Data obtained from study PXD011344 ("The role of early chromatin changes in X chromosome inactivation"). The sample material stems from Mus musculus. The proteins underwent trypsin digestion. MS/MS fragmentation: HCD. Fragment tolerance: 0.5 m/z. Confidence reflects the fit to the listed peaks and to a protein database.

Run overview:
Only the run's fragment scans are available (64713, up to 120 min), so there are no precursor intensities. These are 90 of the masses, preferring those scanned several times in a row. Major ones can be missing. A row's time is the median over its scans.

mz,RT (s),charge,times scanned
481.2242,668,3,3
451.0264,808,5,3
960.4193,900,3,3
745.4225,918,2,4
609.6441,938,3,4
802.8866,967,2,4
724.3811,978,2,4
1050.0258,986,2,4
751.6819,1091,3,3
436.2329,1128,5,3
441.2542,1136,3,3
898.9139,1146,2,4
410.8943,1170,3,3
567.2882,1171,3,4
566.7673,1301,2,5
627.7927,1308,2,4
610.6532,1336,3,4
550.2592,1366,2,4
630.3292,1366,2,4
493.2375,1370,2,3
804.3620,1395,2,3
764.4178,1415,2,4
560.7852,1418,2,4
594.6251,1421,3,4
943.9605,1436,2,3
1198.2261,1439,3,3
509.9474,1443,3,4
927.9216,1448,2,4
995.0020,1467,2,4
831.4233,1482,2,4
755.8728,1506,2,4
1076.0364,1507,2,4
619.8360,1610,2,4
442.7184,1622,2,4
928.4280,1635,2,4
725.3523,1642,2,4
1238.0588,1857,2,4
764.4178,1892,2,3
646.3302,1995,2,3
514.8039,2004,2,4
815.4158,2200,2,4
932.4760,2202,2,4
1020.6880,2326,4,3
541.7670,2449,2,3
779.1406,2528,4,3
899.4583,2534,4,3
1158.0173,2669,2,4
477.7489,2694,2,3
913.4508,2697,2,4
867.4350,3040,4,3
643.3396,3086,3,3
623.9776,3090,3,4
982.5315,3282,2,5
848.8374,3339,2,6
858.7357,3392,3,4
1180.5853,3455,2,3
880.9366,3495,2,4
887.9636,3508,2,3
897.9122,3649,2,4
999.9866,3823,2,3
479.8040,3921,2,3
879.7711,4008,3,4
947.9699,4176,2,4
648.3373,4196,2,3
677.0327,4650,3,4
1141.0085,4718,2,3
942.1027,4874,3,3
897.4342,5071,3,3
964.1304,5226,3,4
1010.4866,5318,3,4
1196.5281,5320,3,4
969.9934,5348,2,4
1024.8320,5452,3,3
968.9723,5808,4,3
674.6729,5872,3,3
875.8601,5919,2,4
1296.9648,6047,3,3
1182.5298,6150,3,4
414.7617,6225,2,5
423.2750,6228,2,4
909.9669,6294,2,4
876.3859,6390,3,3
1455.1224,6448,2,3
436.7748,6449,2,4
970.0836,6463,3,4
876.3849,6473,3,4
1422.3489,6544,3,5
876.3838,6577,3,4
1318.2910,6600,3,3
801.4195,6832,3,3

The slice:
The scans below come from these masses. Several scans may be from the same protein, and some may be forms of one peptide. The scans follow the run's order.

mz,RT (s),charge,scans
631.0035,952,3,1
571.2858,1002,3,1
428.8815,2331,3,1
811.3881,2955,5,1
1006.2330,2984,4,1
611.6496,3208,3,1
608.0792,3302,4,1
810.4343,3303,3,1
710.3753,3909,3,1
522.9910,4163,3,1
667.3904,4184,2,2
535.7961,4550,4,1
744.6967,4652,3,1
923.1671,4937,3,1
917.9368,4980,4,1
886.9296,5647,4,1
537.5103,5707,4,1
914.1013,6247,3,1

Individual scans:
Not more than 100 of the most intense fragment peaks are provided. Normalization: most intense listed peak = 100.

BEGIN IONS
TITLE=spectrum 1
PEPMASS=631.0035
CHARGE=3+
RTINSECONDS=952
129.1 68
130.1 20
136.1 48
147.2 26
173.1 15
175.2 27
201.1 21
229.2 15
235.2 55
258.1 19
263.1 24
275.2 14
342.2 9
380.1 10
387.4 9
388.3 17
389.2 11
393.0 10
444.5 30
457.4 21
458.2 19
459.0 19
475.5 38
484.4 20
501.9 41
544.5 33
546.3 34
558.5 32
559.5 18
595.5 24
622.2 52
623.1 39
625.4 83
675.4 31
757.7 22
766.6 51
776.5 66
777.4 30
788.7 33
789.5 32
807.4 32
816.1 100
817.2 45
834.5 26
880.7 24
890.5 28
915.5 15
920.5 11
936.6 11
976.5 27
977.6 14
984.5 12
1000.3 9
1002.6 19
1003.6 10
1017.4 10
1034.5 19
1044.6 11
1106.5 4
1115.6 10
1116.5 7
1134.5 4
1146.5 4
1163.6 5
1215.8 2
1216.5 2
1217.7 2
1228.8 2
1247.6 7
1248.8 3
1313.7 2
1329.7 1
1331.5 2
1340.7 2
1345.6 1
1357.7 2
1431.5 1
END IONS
Peaks accounted for:
mz,ion
129.1,y(1)-H2O
147.2,y(1)
258.1,y(2)-NH3
275.2,y(2)
388.3,y(3)
457.4,y(4)-H2O
475.5,y(4)
501.9,b(8)(2+) or y(13)(3+)
546.3,y(5)
558.5,b(9)(2+)
625.4,p-H2O(3+)
675.4,y(6)
776.5,y(7)
777.4,y(7) 13C
880.7,y(15)(2+)
915.5,b(7)
976.5,y(9)
977.6,y(9) 13C
984.5,b(8)-H2O
1002.6,b(8)
1003.6,b(8) 13C
1115.6,b(9)
1116.5,b(9) 13C
Candidate: MKERQELSLTEASLQK, probability 99%
Source protein: Unconventional myosin-X (Myo10, F8VQB6)

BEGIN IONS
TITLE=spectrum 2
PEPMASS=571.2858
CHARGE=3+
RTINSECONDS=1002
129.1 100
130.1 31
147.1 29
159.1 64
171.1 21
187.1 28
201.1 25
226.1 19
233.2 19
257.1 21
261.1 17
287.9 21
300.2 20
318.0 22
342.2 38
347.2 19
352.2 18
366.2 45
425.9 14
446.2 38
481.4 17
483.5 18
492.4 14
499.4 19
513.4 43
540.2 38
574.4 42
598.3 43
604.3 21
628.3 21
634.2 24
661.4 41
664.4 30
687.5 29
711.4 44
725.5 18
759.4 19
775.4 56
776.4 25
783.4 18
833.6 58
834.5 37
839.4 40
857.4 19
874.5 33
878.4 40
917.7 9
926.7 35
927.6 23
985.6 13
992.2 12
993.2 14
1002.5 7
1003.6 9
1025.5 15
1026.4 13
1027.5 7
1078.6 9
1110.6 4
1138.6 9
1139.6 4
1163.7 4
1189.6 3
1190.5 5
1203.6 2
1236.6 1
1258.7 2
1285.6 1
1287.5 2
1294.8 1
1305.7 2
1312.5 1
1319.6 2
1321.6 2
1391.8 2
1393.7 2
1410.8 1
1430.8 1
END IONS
Peaks accounted for:
mz,ion
129.1,y(1)-H2O
147.1,y(1)
159.1,b(2)
287.9,y(5)(2+)
366.2,b(7)(2+)
446.2,y(4)
513.4,b(9)(2+)
540.2,y(9)(2+)
574.4,y(5)
634.2,b(6)
687.5,y(6)
783.4,b(14)(2+)
878.4,b(8)
1025.5,b(9)
1078.6,y(9)
1138.6,b(10)
1139.6,b(10) 13C
1163.7,y(10)-H2O
Candidate: TGDKECPFFIKGNQK, probability 99%
Source protein: Retinitis pigmentosa 9 protein homolog (rp9, P97762)

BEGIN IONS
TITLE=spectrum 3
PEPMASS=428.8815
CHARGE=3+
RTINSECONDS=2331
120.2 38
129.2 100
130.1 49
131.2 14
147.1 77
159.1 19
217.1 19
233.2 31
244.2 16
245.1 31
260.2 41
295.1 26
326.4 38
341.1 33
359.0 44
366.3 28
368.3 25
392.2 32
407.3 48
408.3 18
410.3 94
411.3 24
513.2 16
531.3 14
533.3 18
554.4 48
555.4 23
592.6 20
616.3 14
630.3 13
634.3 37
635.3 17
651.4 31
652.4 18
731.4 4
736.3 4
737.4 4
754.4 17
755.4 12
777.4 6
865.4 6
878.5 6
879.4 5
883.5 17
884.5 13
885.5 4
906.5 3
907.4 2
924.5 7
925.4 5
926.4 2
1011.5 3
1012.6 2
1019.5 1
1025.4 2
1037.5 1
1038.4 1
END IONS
Relative to scan 2, this peptide measures about 427.21 Da lighter. Recurring here: that scan's b(2), b(6), b(7)(2+), b(8), b(9) and y(1). Moved by the same mass, divided by the ion's charge: that scan's y(6) to 260.2 (y(2) here), y(9) to 651.4 (y(5) here), y(9)(2+) to 326.4 (y(5)(2+) here).
Peaks accounted for:
mz,ion
120.2,imm. F
129.2,y(1)-H2O
147.1,y(1)
159.1,b(2)
260.2,y(2)
326.4,y(5)(2+)
366.3,b(7)(2+)
407.3,y(3)
408.3,y(3) 13C
513.2,b(9)(2+) or b(5)-H2O
531.3,b(5)
554.4,y(4)
555.4,y(4) 13C
592.6,y(10)(2+)
616.3,b(6)-H2O
634.3,b(6)
635.3,b(6) 13C
651.4,y(5)
731.4,b(7)
754.4,y(6)
865.4,y(7)-H2O
878.5,b(8)
883.5,y(7)
1011.5,y(8)
1025.4,b(9)
Candidate: TGDKECPFFIK, probability 99%
Source protein: Retinitis pigmentosa 9 protein homolog (rp9, P97762)

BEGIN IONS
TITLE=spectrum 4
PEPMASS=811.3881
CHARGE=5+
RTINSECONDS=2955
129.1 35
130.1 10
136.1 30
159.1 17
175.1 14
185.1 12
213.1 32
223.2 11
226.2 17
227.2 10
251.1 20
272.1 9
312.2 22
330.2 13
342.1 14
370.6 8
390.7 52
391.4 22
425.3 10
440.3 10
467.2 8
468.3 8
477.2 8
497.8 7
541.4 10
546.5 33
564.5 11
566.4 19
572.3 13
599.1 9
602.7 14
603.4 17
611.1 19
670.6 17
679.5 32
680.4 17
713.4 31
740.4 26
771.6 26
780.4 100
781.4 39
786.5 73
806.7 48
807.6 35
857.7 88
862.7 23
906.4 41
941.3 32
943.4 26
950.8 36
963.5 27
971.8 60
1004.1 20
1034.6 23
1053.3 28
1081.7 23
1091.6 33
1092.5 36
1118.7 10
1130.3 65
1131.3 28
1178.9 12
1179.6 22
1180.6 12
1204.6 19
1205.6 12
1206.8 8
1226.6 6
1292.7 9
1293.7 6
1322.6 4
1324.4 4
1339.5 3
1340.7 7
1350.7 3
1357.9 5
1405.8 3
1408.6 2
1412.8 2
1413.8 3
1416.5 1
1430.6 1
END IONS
Peaks accounted for:
mz,ion
136.1,imm. Y
175.1,y(1)
223.2,a(2)
251.1,b(2)
342.1,y(6)(2+)
390.7,y(7)(2+)
440.3,y(8)(2+)
467.2,b(4)
497.8,y(9)(2+)
546.5,y(10)(2+)
566.4,b(9)(2+)
670.6,y(12)(2+)
780.4,y(7)
781.4,y(7) 13C
906.4,b(7)
950.8,b(24)(3+) or b(16)(2+)
1034.6,b(8)
1091.6,y(10)
1204.6,y(11)
1205.6,y(11) 13C
1226.6,b(21)-H2O(2+)
1322.6,y(12)-NH3
1339.5,y(12)
1357.9,b(23)(2+)
Candidate: HLESFYEKPPPGFIKEDETKPEDC[+31.9898]IPDVPGNEHAR, probability 80%
Source protein: Retinitis pigmentosa 9 protein homolog (rp9, P97762), if the peptide is right

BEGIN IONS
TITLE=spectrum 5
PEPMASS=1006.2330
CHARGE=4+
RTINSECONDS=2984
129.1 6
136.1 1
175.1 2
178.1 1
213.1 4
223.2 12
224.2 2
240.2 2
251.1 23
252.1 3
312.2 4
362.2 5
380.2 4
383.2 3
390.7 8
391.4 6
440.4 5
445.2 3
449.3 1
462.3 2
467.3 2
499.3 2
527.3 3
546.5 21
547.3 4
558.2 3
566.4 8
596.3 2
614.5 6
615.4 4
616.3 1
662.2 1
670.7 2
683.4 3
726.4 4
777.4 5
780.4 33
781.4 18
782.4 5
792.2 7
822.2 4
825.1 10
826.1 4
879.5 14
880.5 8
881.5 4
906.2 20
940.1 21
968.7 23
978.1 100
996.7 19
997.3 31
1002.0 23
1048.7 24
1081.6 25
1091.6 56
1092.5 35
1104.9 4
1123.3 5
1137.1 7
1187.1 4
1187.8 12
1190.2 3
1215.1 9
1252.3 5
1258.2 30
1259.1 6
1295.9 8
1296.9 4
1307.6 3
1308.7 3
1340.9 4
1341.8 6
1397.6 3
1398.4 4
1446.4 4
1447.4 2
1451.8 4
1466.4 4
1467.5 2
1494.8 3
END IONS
Peaks accounted for:
mz,ion
136.1,imm. Y
175.1,y(1)
223.2,a(2)
251.1,b(2)
362.2,b(3)-H2O
380.2,b(3)
383.2,y(3)
390.7,y(7)(2+)
440.4,y(8)(2+)
467.3,b(4)
546.5,y(10)(2+)
566.4,b(9)(2+)
596.3,b(5)-H2O
683.4,y(6)
777.4,b(6)
780.4,y(7)
781.4,y(7) 13C
825.1,y(15)(2+)
879.5,y(8)
880.5,y(8) 13C
996.7,y(27)(3+)
1091.6,y(10)
1092.5,y(10) 13C
1123.3,b(19)(2+)
1187.1,b(20)(2+)
1190.2,y(21)(2+)
Candidate: HLESFYEKPPPGFIKEDETKPEDCIPDVPGNEHAR as its M+1 isotope, probability 85%
Source protein: Retinitis pigmentosa 9 protein homolog (rp9, P97762)

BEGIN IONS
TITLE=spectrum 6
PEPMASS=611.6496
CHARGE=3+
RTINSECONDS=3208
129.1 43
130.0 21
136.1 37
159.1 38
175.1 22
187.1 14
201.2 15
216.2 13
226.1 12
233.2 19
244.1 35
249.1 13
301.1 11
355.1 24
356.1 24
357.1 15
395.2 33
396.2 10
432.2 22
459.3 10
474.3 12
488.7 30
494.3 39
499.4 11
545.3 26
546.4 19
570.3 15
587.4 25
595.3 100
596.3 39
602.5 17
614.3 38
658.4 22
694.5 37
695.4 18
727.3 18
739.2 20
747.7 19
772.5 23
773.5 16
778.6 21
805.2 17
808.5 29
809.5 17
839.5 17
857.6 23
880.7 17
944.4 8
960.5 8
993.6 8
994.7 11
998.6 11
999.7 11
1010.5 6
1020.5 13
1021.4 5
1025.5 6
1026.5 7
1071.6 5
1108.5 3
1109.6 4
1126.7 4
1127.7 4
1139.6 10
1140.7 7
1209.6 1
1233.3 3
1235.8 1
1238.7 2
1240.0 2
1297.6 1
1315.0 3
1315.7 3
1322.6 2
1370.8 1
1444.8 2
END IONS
Peaks accounted for:
mz,ion
136.1,imm. Y
159.1,imm. W
175.1,y(1)
233.2,a(2)
395.2,y(3)
396.2,y(3) 13C
494.3,y(4)
570.3,b(9)(2+) or y(9)-H2O(2+)
595.3,y(5)
596.3,y(5) 13C
658.4,b(6)-H2O or y(11)(2+)
694.5,y(6)
695.4,y(6) 13C
808.5,y(7)
809.5,y(7) 13C
839.5,b(7)
1025.5,b(8)
1139.6,b(9)
1140.7,b(9) 13C
1238.7,b(10)
1315.7,y(11)
1322.6,b(11)-NH3
1444.8,y(12)
Candidate: IFKETGYWNVTVYGR, probability 99%
Source protein: Unconventional myosin-X (Myo10, F8VQB6)

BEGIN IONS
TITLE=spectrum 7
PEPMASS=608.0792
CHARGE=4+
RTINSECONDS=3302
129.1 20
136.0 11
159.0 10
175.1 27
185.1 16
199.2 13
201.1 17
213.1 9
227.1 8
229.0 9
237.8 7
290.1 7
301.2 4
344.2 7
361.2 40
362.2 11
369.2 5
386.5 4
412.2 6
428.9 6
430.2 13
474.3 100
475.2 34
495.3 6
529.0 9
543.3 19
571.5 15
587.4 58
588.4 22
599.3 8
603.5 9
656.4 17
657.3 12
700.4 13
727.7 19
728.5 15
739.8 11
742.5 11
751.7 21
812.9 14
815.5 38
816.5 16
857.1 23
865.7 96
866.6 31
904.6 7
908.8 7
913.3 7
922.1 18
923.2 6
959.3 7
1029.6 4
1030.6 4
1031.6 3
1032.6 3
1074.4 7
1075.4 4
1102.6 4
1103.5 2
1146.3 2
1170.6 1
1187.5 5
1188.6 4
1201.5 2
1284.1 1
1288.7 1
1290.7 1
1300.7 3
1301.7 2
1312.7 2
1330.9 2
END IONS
Peaks accounted for:
mz,ion
175.1,y(1)
237.8,y(4)(2+)
290.1,y(2)
301.2,b(3)
344.2,y(3)-NH3
361.2,y(3)
362.2,y(3) 13C
412.2,b(4)-H2O
430.2,b(4)
474.3,y(4)
475.2,y(4) 13C
543.3,b(5)
587.4,y(5)
588.4,y(5) 13C
656.4,b(6)
700.4,y(6)
742.5,b(14)-H2O(2+)
751.7,b(14)(2+)
815.5,y(7)
816.5,y(7) 13C
865.7,b(16)(2+)
922.1,b(17)(2+)
1312.7,b(12)-H2O
Candidate: TAKEIIDNTSKENGIDIILADR, probability 99%
Source protein: Unconventional myosin-X (Myo10, F8VQB6)

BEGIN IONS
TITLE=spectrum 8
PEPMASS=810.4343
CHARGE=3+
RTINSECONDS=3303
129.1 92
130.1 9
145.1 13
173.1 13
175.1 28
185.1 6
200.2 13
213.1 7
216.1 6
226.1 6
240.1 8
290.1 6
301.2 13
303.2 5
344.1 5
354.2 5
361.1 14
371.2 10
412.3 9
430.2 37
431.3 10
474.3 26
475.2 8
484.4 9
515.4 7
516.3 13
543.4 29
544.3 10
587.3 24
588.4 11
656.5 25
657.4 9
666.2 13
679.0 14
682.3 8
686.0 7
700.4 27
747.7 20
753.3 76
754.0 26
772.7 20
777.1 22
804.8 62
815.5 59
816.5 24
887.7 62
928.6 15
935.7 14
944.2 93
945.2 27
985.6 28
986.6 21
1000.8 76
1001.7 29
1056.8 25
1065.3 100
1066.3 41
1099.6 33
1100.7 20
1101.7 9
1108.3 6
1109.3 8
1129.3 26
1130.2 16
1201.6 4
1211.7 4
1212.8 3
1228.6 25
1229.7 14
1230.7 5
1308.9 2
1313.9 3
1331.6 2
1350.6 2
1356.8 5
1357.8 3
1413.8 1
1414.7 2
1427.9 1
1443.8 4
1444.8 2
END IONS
Same neutral mass as scan 7, at another charge and at about the same time. Shared peaks include scan 7's b(6), y(1), y(2), y(3), y(4), y(5), y(6) and y(7).
Peaks accounted for:
mz,ion
145.1,a(2)
173.1,b(2)
175.1,y(1)
290.1,y(2)
301.2,b(3)
344.1,y(3)-NH3
361.1,y(3)
412.3,b(4)-H2O
430.2,b(4)
431.3,b(4) 13C
474.3,y(4)
475.2,y(4) 13C
515.4,a(5)
543.4,b(5)
544.3,b(5) 13C
587.3,y(5)
588.4,y(5) 13C
656.5,b(6)
657.4,b(6) 13C
666.2,b(12)(2+)
679.0,y(12)(2+)
700.4,y(6)
753.3,y(20)(3+)
777.1,y(21)(3+)
804.8,p-H2O(3+)
815.5,y(7)
816.5,y(7) 13C
887.7,y(16)(2+)
928.6,y(8)
944.2,y(17)(2+)
985.6,y(9)
1000.8,y(18)(2+)
1065.3,y(19)(2+)
1099.6,y(10)
1100.7,y(10) 13C
1129.3,y(20)(2+)
1201.6,b(11)
1211.7,y(11)-NH3
1212.8,y(11)-NH3 13C
1228.6,y(11)
1229.7,y(11) 13C
1356.8,y(12)
1357.8,y(12) 13C
1443.8,y(13)
Candidate: TAKEIIDNTSKENGIDIILADR, probability 99%
Source protein: Unconventional myosin-X (Myo10, F8VQB6)

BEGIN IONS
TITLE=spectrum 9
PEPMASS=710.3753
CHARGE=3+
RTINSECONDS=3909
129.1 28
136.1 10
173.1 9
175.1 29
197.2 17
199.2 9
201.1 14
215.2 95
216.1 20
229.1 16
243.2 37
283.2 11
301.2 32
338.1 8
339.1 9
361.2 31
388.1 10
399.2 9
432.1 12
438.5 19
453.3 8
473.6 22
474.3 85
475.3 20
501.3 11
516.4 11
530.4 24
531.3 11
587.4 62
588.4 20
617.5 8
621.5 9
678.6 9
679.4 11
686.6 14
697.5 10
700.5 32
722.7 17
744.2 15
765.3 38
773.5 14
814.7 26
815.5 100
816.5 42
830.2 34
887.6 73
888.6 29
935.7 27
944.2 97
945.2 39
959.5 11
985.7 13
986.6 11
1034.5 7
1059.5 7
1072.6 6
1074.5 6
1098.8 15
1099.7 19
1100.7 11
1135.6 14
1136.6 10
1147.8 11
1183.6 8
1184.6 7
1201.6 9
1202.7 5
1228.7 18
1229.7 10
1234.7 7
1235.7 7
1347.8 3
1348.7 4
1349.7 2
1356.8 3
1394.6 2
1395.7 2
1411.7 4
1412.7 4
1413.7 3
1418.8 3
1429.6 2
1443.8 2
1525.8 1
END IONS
Against scan 8, the neutral mass is about 300.18 Da lighter. Recurring here: that scan's y(9), y(10), y(11), y(12), y(12)(2+), y(13), y(16)(2+) and y(17)(2+). Moved by the same mass: scan 8's b(5) to 243.2 (b(2) here).
Peaks accounted for:
mz,ion
175.1,y(1)
215.2,a(2)
243.2,b(2)
338.1,b(3)-H2O
361.2,y(3)
474.3,y(4)
475.3,y(4) 13C
587.4,y(5)
588.4,y(5) 13C
679.4,y(12)(2+)
700.5,y(6)
722.7,y(13)(2+)
815.5,y(7)
816.5,y(7) 13C
830.2,y(15)(2+)
887.6,y(16)(2+)
944.2,y(17)(2+)
985.7,y(9)
1099.7,y(10)
1100.7,y(10) 13C
1183.6,b(11)-H2O
1184.6,b(11)-H2O 13C
1201.6,b(11)
1202.7,b(11) 13C
1228.7,y(11)
1229.7,y(11) 13C
1356.8,y(12)
1411.7,b(13)-H2O
1429.6,b(13)
1443.8,y(13)
1525.8,b(14)-NH3
Candidate: EIIDNTSKENGIDIILADR, probability 99%
Source protein: Unconventional myosin-X (Myo10, F8VQB6)

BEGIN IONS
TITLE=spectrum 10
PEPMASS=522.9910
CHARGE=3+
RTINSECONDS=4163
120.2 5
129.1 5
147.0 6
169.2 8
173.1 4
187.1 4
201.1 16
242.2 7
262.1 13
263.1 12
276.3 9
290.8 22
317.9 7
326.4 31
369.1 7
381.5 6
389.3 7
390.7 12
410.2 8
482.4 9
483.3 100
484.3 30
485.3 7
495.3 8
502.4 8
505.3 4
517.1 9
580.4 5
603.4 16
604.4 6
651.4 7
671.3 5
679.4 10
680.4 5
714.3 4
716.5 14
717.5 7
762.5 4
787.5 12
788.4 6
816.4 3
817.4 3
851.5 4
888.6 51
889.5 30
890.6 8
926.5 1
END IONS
Peaks accounted for:
mz,ion
129.1,y(1)-H2O
147.0,y(1)
276.3,y(2)
290.8,b(5)(2+)
389.3,y(3)
390.7,b(7)(2+)
483.3,b(4)
502.4,y(4)
517.1,p-H2O(3+)
580.4,b(5)
603.4,y(5)
604.4,y(5) 13C
651.4,a(6)
679.4,b(6)
680.4,b(6) 13C
716.5,y(6)
717.5,y(6) 13C
762.5,b(7)-H2O
787.5,y(7)
788.4,y(7) 13C
851.5,b(8)
888.6,y(8)
889.5,y(8) 13C
Candidate: LRVNPVTALTLLEK, probability 99%
Source protein: Exocyst complex component 6B (Exoc6b, A6H5Z3)

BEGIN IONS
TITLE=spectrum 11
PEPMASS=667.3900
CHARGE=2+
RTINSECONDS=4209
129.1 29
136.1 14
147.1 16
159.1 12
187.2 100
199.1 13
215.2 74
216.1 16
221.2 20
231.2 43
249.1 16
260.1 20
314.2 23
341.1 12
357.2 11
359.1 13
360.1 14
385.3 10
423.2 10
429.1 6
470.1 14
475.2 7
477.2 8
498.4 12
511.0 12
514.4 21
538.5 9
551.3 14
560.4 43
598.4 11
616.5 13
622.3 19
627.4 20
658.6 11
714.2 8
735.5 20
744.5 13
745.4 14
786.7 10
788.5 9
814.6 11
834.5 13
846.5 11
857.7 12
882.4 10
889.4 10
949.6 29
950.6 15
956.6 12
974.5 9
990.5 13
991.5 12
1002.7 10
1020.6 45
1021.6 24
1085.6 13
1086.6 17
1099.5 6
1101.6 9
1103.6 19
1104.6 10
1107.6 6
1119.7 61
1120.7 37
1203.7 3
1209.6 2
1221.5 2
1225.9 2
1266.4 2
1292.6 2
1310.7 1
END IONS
Peaks accounted for:
mz,ion
129.1,y(1)-H2O
147.1,y(1)
187.2,a(2)
215.2,b(2)
314.2,b(3)
385.3,b(4)
423.2,y(3)
475.2,y(8)(2+)
511.0,y(9)(2+)
551.3,y(4)
560.4,y(10)(2+)
622.3,y(5)
658.6,p-H2O(2+)
735.5,y(6)
834.5,y(7)
949.6,y(8)
950.6,y(8) 13C
1020.6,y(9)
1021.6,y(9) 13C
1101.6,y(10)-H2O
1119.7,y(10)
1120.7,y(10) 13C
Candidate: TIVADVLAKFEK, probability 99%
Source protein: Unconventional myosin-X (Myo10, F8VQB6)

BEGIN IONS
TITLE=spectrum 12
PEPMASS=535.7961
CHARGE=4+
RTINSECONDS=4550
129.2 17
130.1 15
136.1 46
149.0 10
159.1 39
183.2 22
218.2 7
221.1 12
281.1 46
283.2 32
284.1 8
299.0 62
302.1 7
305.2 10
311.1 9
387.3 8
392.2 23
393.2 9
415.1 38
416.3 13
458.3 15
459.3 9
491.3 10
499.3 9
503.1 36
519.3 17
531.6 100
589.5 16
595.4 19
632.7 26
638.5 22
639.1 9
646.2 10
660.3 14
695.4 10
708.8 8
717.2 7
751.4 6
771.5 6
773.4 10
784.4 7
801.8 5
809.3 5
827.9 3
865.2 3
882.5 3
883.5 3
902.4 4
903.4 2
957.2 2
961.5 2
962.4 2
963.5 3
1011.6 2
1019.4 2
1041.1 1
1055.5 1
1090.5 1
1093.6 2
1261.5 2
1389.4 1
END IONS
Peaks accounted for:
mz,ion
491.3,b(8)(2+)
531.6,p-H2O(4+)
595.4,y(14)(3+)
638.5,y(15)(3+)
660.3,y(5)
695.4,b(6)-NH3
771.5,y(12)(2+)
773.4,y(6)
827.9,y(13)(2+)
902.4,y(7)
903.4,y(7) 13C
957.2,y(15)(2+)
963.5,b(8)-H2O
Candidate: QVEEILRLEKEIEDLQR, probability 99%
Source protein: Unconventional myosin-X (Myo10, F8VQB6)

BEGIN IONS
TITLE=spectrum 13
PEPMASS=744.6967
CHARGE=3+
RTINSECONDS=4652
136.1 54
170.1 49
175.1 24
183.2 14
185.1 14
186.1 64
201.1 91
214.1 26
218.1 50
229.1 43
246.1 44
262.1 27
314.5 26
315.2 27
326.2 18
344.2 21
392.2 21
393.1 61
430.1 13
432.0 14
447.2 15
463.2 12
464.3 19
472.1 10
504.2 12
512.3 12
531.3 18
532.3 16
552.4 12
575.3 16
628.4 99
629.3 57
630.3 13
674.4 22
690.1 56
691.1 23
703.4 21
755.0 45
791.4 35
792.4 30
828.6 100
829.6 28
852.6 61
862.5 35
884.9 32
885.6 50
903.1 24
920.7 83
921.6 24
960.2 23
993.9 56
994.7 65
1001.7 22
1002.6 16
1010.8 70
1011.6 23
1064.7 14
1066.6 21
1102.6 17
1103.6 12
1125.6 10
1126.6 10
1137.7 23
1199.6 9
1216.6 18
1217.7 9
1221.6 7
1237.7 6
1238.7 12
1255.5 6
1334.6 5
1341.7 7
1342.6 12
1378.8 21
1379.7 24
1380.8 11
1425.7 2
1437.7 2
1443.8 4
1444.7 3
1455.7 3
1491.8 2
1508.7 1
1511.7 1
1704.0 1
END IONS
Peaks accounted for:
mz,ion
136.1,imm. Y
175.1,y(1)
218.1,a(2)
229.1,b(2)-NH3
246.1,b(2)
262.1,y(2)
393.1,b(3)
447.2,b(4)-NH3
464.3,b(4)
504.2,y(4)
575.3,y(5)
690.1,y(12)(2+)
703.4,y(6)
755.0,y(13)(2+)
828.6,y(14)(2+)
884.9,y(15)(2+)
920.7,y(16)(2+)
993.9,y(17)(2+)
1102.6,y(10)
1103.6,y(10) 13C
1199.6,y(11)-NH3
1216.6,y(11)
1217.7,y(11) 13C
1379.7,y(12)
1380.8,y(12) 13C
1491.8,y(13)-NH3
1508.7,y(13)
1511.7,b(13)-H2O
Candidate: NMFALFEYNGQVDKAIESR, probability 99%
Source protein: Unconventional myosin-X (Myo10, F8VQB6)

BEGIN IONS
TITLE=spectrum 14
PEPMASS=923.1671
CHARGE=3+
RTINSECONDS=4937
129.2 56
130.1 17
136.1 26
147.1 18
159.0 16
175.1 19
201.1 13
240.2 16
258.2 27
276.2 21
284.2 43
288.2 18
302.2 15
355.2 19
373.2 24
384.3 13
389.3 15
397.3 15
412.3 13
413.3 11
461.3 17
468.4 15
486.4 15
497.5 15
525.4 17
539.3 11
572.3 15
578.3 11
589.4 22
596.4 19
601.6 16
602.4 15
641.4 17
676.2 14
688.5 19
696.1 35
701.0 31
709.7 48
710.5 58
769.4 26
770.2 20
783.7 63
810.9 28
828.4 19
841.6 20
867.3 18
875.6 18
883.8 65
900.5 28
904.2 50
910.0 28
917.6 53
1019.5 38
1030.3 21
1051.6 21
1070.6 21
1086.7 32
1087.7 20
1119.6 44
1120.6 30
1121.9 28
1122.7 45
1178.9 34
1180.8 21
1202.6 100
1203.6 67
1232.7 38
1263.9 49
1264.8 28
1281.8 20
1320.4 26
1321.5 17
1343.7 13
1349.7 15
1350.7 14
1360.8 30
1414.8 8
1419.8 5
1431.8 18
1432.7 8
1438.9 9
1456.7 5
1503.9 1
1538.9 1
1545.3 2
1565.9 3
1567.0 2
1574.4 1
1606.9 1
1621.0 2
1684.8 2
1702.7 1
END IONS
Peaks accounted for:
mz,ion
129.2,y(1)-H2O
147.1,y(1)
258.2,y(2)-H2O
276.2,y(2)
302.2,y(5)(2+)
355.2,b(7)(2+)
384.3,a(4)
389.3,y(3)
412.3,b(4)
525.4,b(5)
578.3,b(6)-H2O
596.4,b(6)
641.4,b(12)(2+)
701.0,b(13)-H2O(2+)
709.7,b(13)(2+) or b(7)
783.7,b(14)(2+)
1030.3,y(18)(2+)
1086.7,y(19)(2+)
1121.9,y(20)(2+)
1178.9,y(21)(2+)
1202.6,y(11)
1203.6,y(11) 13C
1263.9,y(23)(2+)
1281.8,b(12)
1320.4,y(24)(2+)
1349.7,y(12)
1350.7,y(12) 13C
1565.9,b(14)
1567.0,b(14) 13C
1702.7,y(15)
Candidate: KLGLLALINEESHFPQATDSTLLEK, probability 99%
Source protein: Unconventional myosin-X (Myo10, F8VQB6)

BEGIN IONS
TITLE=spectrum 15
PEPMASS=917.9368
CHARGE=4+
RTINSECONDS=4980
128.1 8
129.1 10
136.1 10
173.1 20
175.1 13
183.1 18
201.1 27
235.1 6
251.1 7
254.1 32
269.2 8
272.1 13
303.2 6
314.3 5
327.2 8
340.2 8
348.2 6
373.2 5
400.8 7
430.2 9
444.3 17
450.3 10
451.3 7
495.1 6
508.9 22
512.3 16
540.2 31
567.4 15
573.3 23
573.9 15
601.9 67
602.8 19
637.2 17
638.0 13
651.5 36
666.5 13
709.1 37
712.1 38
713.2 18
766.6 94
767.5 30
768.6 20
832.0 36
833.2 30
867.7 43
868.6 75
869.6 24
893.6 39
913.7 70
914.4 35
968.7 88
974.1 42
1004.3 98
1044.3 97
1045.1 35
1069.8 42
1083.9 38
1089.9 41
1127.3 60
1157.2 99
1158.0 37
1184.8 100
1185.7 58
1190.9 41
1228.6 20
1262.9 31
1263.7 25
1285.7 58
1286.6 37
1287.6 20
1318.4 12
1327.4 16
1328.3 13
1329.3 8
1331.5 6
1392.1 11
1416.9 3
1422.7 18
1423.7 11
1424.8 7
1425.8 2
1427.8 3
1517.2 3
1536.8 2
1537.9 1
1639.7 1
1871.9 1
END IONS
Peaks accounted for:
mz,ion
136.1,imm. Y
173.1,a(2)
175.1,y(1)
183.1,b(2)-H2O
201.1,b(2)
254.1,b(3)-H2O
272.1,b(3)
303.2,y(2)
444.3,b(8)(2+)
450.3,y(3)
508.9,b(9)(2+)
512.3,a(5)
540.2,b(5)
573.3,b(10)(2+)
601.9,b(11)(2+)
637.2,b(6)
651.5,b(12)(2+)
709.1,b(13)(2+)
712.1,b(20)(3+) or y(12)(2+)
766.6,b(14)(2+)
832.0,b(15)(2+)
867.7,b(16)(2+)
868.6,y(15)(2+)
913.7,p-H2O(4+)
968.7,y(17)(2+)
974.1,y(26)(3+)
1004.3,y(18)(2+)
1069.8,y(19)(2+)
1089.9,y(29)(3+)
1127.3,y(20)(2+)
1157.2,y(31)(3+)
1184.8,y(21)(2+)
1190.9,y(32)(3+)
1228.6,y(10)
1262.9,y(23)(2+)
1285.7,y(11)
1286.6,y(11) 13C
1318.4,y(24)-H2O(2+)
1327.4,y(24)(2+)
1392.1,y(25)(2+)
1416.9,b(13)
1422.7,y(12)
1423.7,y(12) 13C
1517.2,y(27)(2+)
Candidate: VTAMHPLHEEGVDDMASLAELHGGSIMYNLFQR, probability 99%
Source protein: Unconventional myosin-X (Myo10, F8VQB6)

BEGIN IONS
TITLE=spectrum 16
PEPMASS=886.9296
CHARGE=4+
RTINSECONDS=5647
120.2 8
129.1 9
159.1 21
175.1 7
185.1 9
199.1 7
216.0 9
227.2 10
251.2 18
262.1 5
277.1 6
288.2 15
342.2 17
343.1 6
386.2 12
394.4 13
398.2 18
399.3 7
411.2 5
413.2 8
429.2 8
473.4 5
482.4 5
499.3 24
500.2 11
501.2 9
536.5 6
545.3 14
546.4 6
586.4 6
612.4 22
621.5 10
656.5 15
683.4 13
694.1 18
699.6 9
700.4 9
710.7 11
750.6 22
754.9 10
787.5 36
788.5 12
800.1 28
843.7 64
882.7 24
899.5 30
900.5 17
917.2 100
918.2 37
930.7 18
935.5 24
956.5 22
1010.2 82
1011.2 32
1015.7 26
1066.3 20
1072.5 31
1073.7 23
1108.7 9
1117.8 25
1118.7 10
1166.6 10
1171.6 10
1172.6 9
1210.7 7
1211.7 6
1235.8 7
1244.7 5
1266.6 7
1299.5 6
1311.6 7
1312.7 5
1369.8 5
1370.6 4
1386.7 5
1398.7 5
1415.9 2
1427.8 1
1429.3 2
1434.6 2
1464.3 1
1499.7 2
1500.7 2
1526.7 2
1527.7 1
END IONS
Peaks accounted for:
mz,ion
159.1,imm. W
175.1,y(1)
288.2,y(2)
342.2,b(6)(2+)
386.2,b(3)
499.3,b(4)
500.2,b(4) 13C
545.3,y(4)
546.4,y(4) 13C
586.4,y(10)(2+)
612.4,b(5)
656.5,b(12)(2+)
683.4,b(6)
694.1,y(12)(2+)
750.6,y(13)(2+)
800.1,y(14)(2+)
843.7,y(15)(2+)
899.5,b(8)
900.5,b(8) 13C
917.2,y(16)(2+)
930.7,b(16)(2+)
935.5,y(8)
1010.2,y(17)(2+)
1072.5,y(9)
1073.7,y(9) 13C
1108.7,y(19)-H2O(2+)
1117.8,y(19)(2+)
1171.6,y(10)
1172.6,y(10) 13C
1210.7,y(21)(2+)
1299.5,y(11)
1311.6,b(12)
1312.7,b(12) 13C
1386.7,y(12)
1398.7,b(13)
1499.7,y(13)
1500.7,y(13) 13C
1526.7,b(14)
1527.7,b(14) 13C
Candidate: TFHLIAESPEDASQWFSVLSQVHSSTDQEIR, probability 99%
Source protein: Unconventional myosin-X (Myo10, F8VQB6)

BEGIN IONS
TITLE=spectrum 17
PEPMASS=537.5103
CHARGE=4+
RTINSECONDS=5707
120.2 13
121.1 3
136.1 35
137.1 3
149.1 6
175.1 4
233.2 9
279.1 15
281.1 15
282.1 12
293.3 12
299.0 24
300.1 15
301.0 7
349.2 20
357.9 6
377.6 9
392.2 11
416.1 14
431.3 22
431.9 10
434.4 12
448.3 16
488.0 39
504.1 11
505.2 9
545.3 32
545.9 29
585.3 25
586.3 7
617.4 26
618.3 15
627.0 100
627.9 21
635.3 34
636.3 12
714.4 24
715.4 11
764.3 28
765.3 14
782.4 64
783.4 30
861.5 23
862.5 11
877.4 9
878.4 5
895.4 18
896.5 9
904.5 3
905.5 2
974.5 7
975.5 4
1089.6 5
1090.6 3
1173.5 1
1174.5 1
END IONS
Peaks accounted for:
mz,ion
120.2,imm. F
136.1,imm. Y
175.1,y(1)
293.3,y(5)(2+)
349.2,y(3)
431.3,y(4)-NH3 or y(7)(2+)
448.3,y(4)
488.0,y(8)(2+)
545.3,y(9)(2+)
585.3,y(5)
586.3,y(5) 13C
617.4,b(5)-H2O
627.0,y(10)(2+)
635.3,b(5)
636.3,b(5) 13C
714.4,y(6)
715.4,y(6) 13C
764.3,b(6)-H2O
782.4,b(6)
783.4,b(6) 13C
861.5,y(7)
862.5,y(7) 13C
877.4,b(7)-H2O
895.4,b(7)
896.5,b(7) 13C
974.5,y(8)
975.5,y(8) 13C
1089.6,y(9)
1090.6,y(9) 13C
1173.5,b(9)
Candidate: ESRFDFIYDLFEHVSSR, probability 99%
Source protein: Unconventional myosin-X (Myo10, F8VQB6)

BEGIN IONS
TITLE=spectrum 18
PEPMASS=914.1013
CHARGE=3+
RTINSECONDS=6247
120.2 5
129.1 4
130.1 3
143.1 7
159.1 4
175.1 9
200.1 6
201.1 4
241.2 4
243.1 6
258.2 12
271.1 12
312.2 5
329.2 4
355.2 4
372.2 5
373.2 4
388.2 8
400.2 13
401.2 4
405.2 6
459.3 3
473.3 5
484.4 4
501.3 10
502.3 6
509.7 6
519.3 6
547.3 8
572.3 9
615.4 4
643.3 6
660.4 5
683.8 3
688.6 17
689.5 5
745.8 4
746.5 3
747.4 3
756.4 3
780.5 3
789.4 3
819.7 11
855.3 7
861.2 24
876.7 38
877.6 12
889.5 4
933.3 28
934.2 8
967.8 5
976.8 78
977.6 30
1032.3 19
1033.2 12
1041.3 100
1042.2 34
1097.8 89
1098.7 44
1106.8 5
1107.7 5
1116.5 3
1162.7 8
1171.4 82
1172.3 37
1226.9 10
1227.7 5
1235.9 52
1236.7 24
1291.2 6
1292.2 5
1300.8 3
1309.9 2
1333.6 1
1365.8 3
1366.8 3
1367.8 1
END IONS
Peaks accounted for:
mz,ion
120.2,imm. F
143.1,b(2)
175.1,y(1)
243.1,a(3)
271.1,b(3)
400.2,b(4)
401.2,b(4) 13C
547.3,b(5)
643.3,b(6)-NH3
660.4,b(6)
688.6,y(11)(2+)
745.8,y(12)(2+)
789.4,b(7)
819.7,y(13)(2+)
876.7,y(14)(2+)
889.5,y(7)
933.3,y(15)(2+)
976.8,y(16)(2+)
1032.3,y(17)-H2O(2+)
1041.3,y(17)(2+)
1097.8,y(18)(2+)
1116.5,y(9)-NH3
1162.7,b(20)(2+)
1171.4,y(19)(2+)
1226.9,y(20)-H2O(2+) or y(20)-NH3(2+)
1235.9,y(20)(2+)
1365.8,b(12)
1366.8,b(12) 13C
Candidate: AAQEFLESLNFDEIDECVRNIER, probability 99%
Source protein: Unconventional myosin-X (Myo10, F8VQB6)

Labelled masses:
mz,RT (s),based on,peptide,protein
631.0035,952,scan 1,MKERQELSLTEASLQK,Myo10
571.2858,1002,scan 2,TGDKECPFFIKGNQK,rp9
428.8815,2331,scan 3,TGDKECPFFIK,rp9
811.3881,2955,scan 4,HLESFYEKPPPGFIKEDETKPEDC[+31.9898]IPDVPGNEHAR (uncertain),"rp9, if the peptide is right"
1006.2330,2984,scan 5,HLESFYEKPPPGFIKEDETKPEDCIPDVPGNEHAR as its M+1 isotope,rp9
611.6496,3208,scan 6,IFKETGYWNVTVYGR,Myo10
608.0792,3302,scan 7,TAKEIIDNTSKENGIDIILADR,Myo10
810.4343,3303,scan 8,TAKEIIDNTSKENGIDIILADR,Myo10
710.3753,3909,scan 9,EIIDNTSKENGIDIILADR,Myo10
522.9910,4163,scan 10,LRVNPVTALTLLEK,Exoc6b
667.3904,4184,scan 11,TIVADVLAKFEK,Myo10
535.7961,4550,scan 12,QVEEILRLEKEIEDLQR,Myo10
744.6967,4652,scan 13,NMFALFEYNGQVDKAIESR,Myo10
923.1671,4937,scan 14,KLGLLALINEESHFPQATDSTLLEK,Myo10
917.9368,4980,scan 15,VTAMHPLHEEGVDDMASLAELHGGSIMYNLFQR,Myo10
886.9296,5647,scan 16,TFHLIAESPEDASQWFSVLSQVHSSTDQEIR,Myo10
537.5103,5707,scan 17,ESRFDFIYDLFEHVSSR,Myo10
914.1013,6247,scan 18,AAQEFLESLNFDEIDECVRNIER,Myo10

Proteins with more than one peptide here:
- Scans 1, 6, 7, 8, 9, 11, 12, 13, 14, 15, 16, 17 and 18: 12 peptides of Unconventional myosin-X (Myo10, F8VQB6). These scans cover residues 54-86, 499-523, 578-594, 885-917, 936-958, 1269-1321, 1461-1475 and 1744-1774 of its 2062 residues.
- Scans 2, 3 and 5: 3 peptides of Retinitis pigmentosa 9 protein homolog (rp9, P97762). These scans cover residues 39-73 and 107-121 of its 213 residues. Scan 4 may belong here too.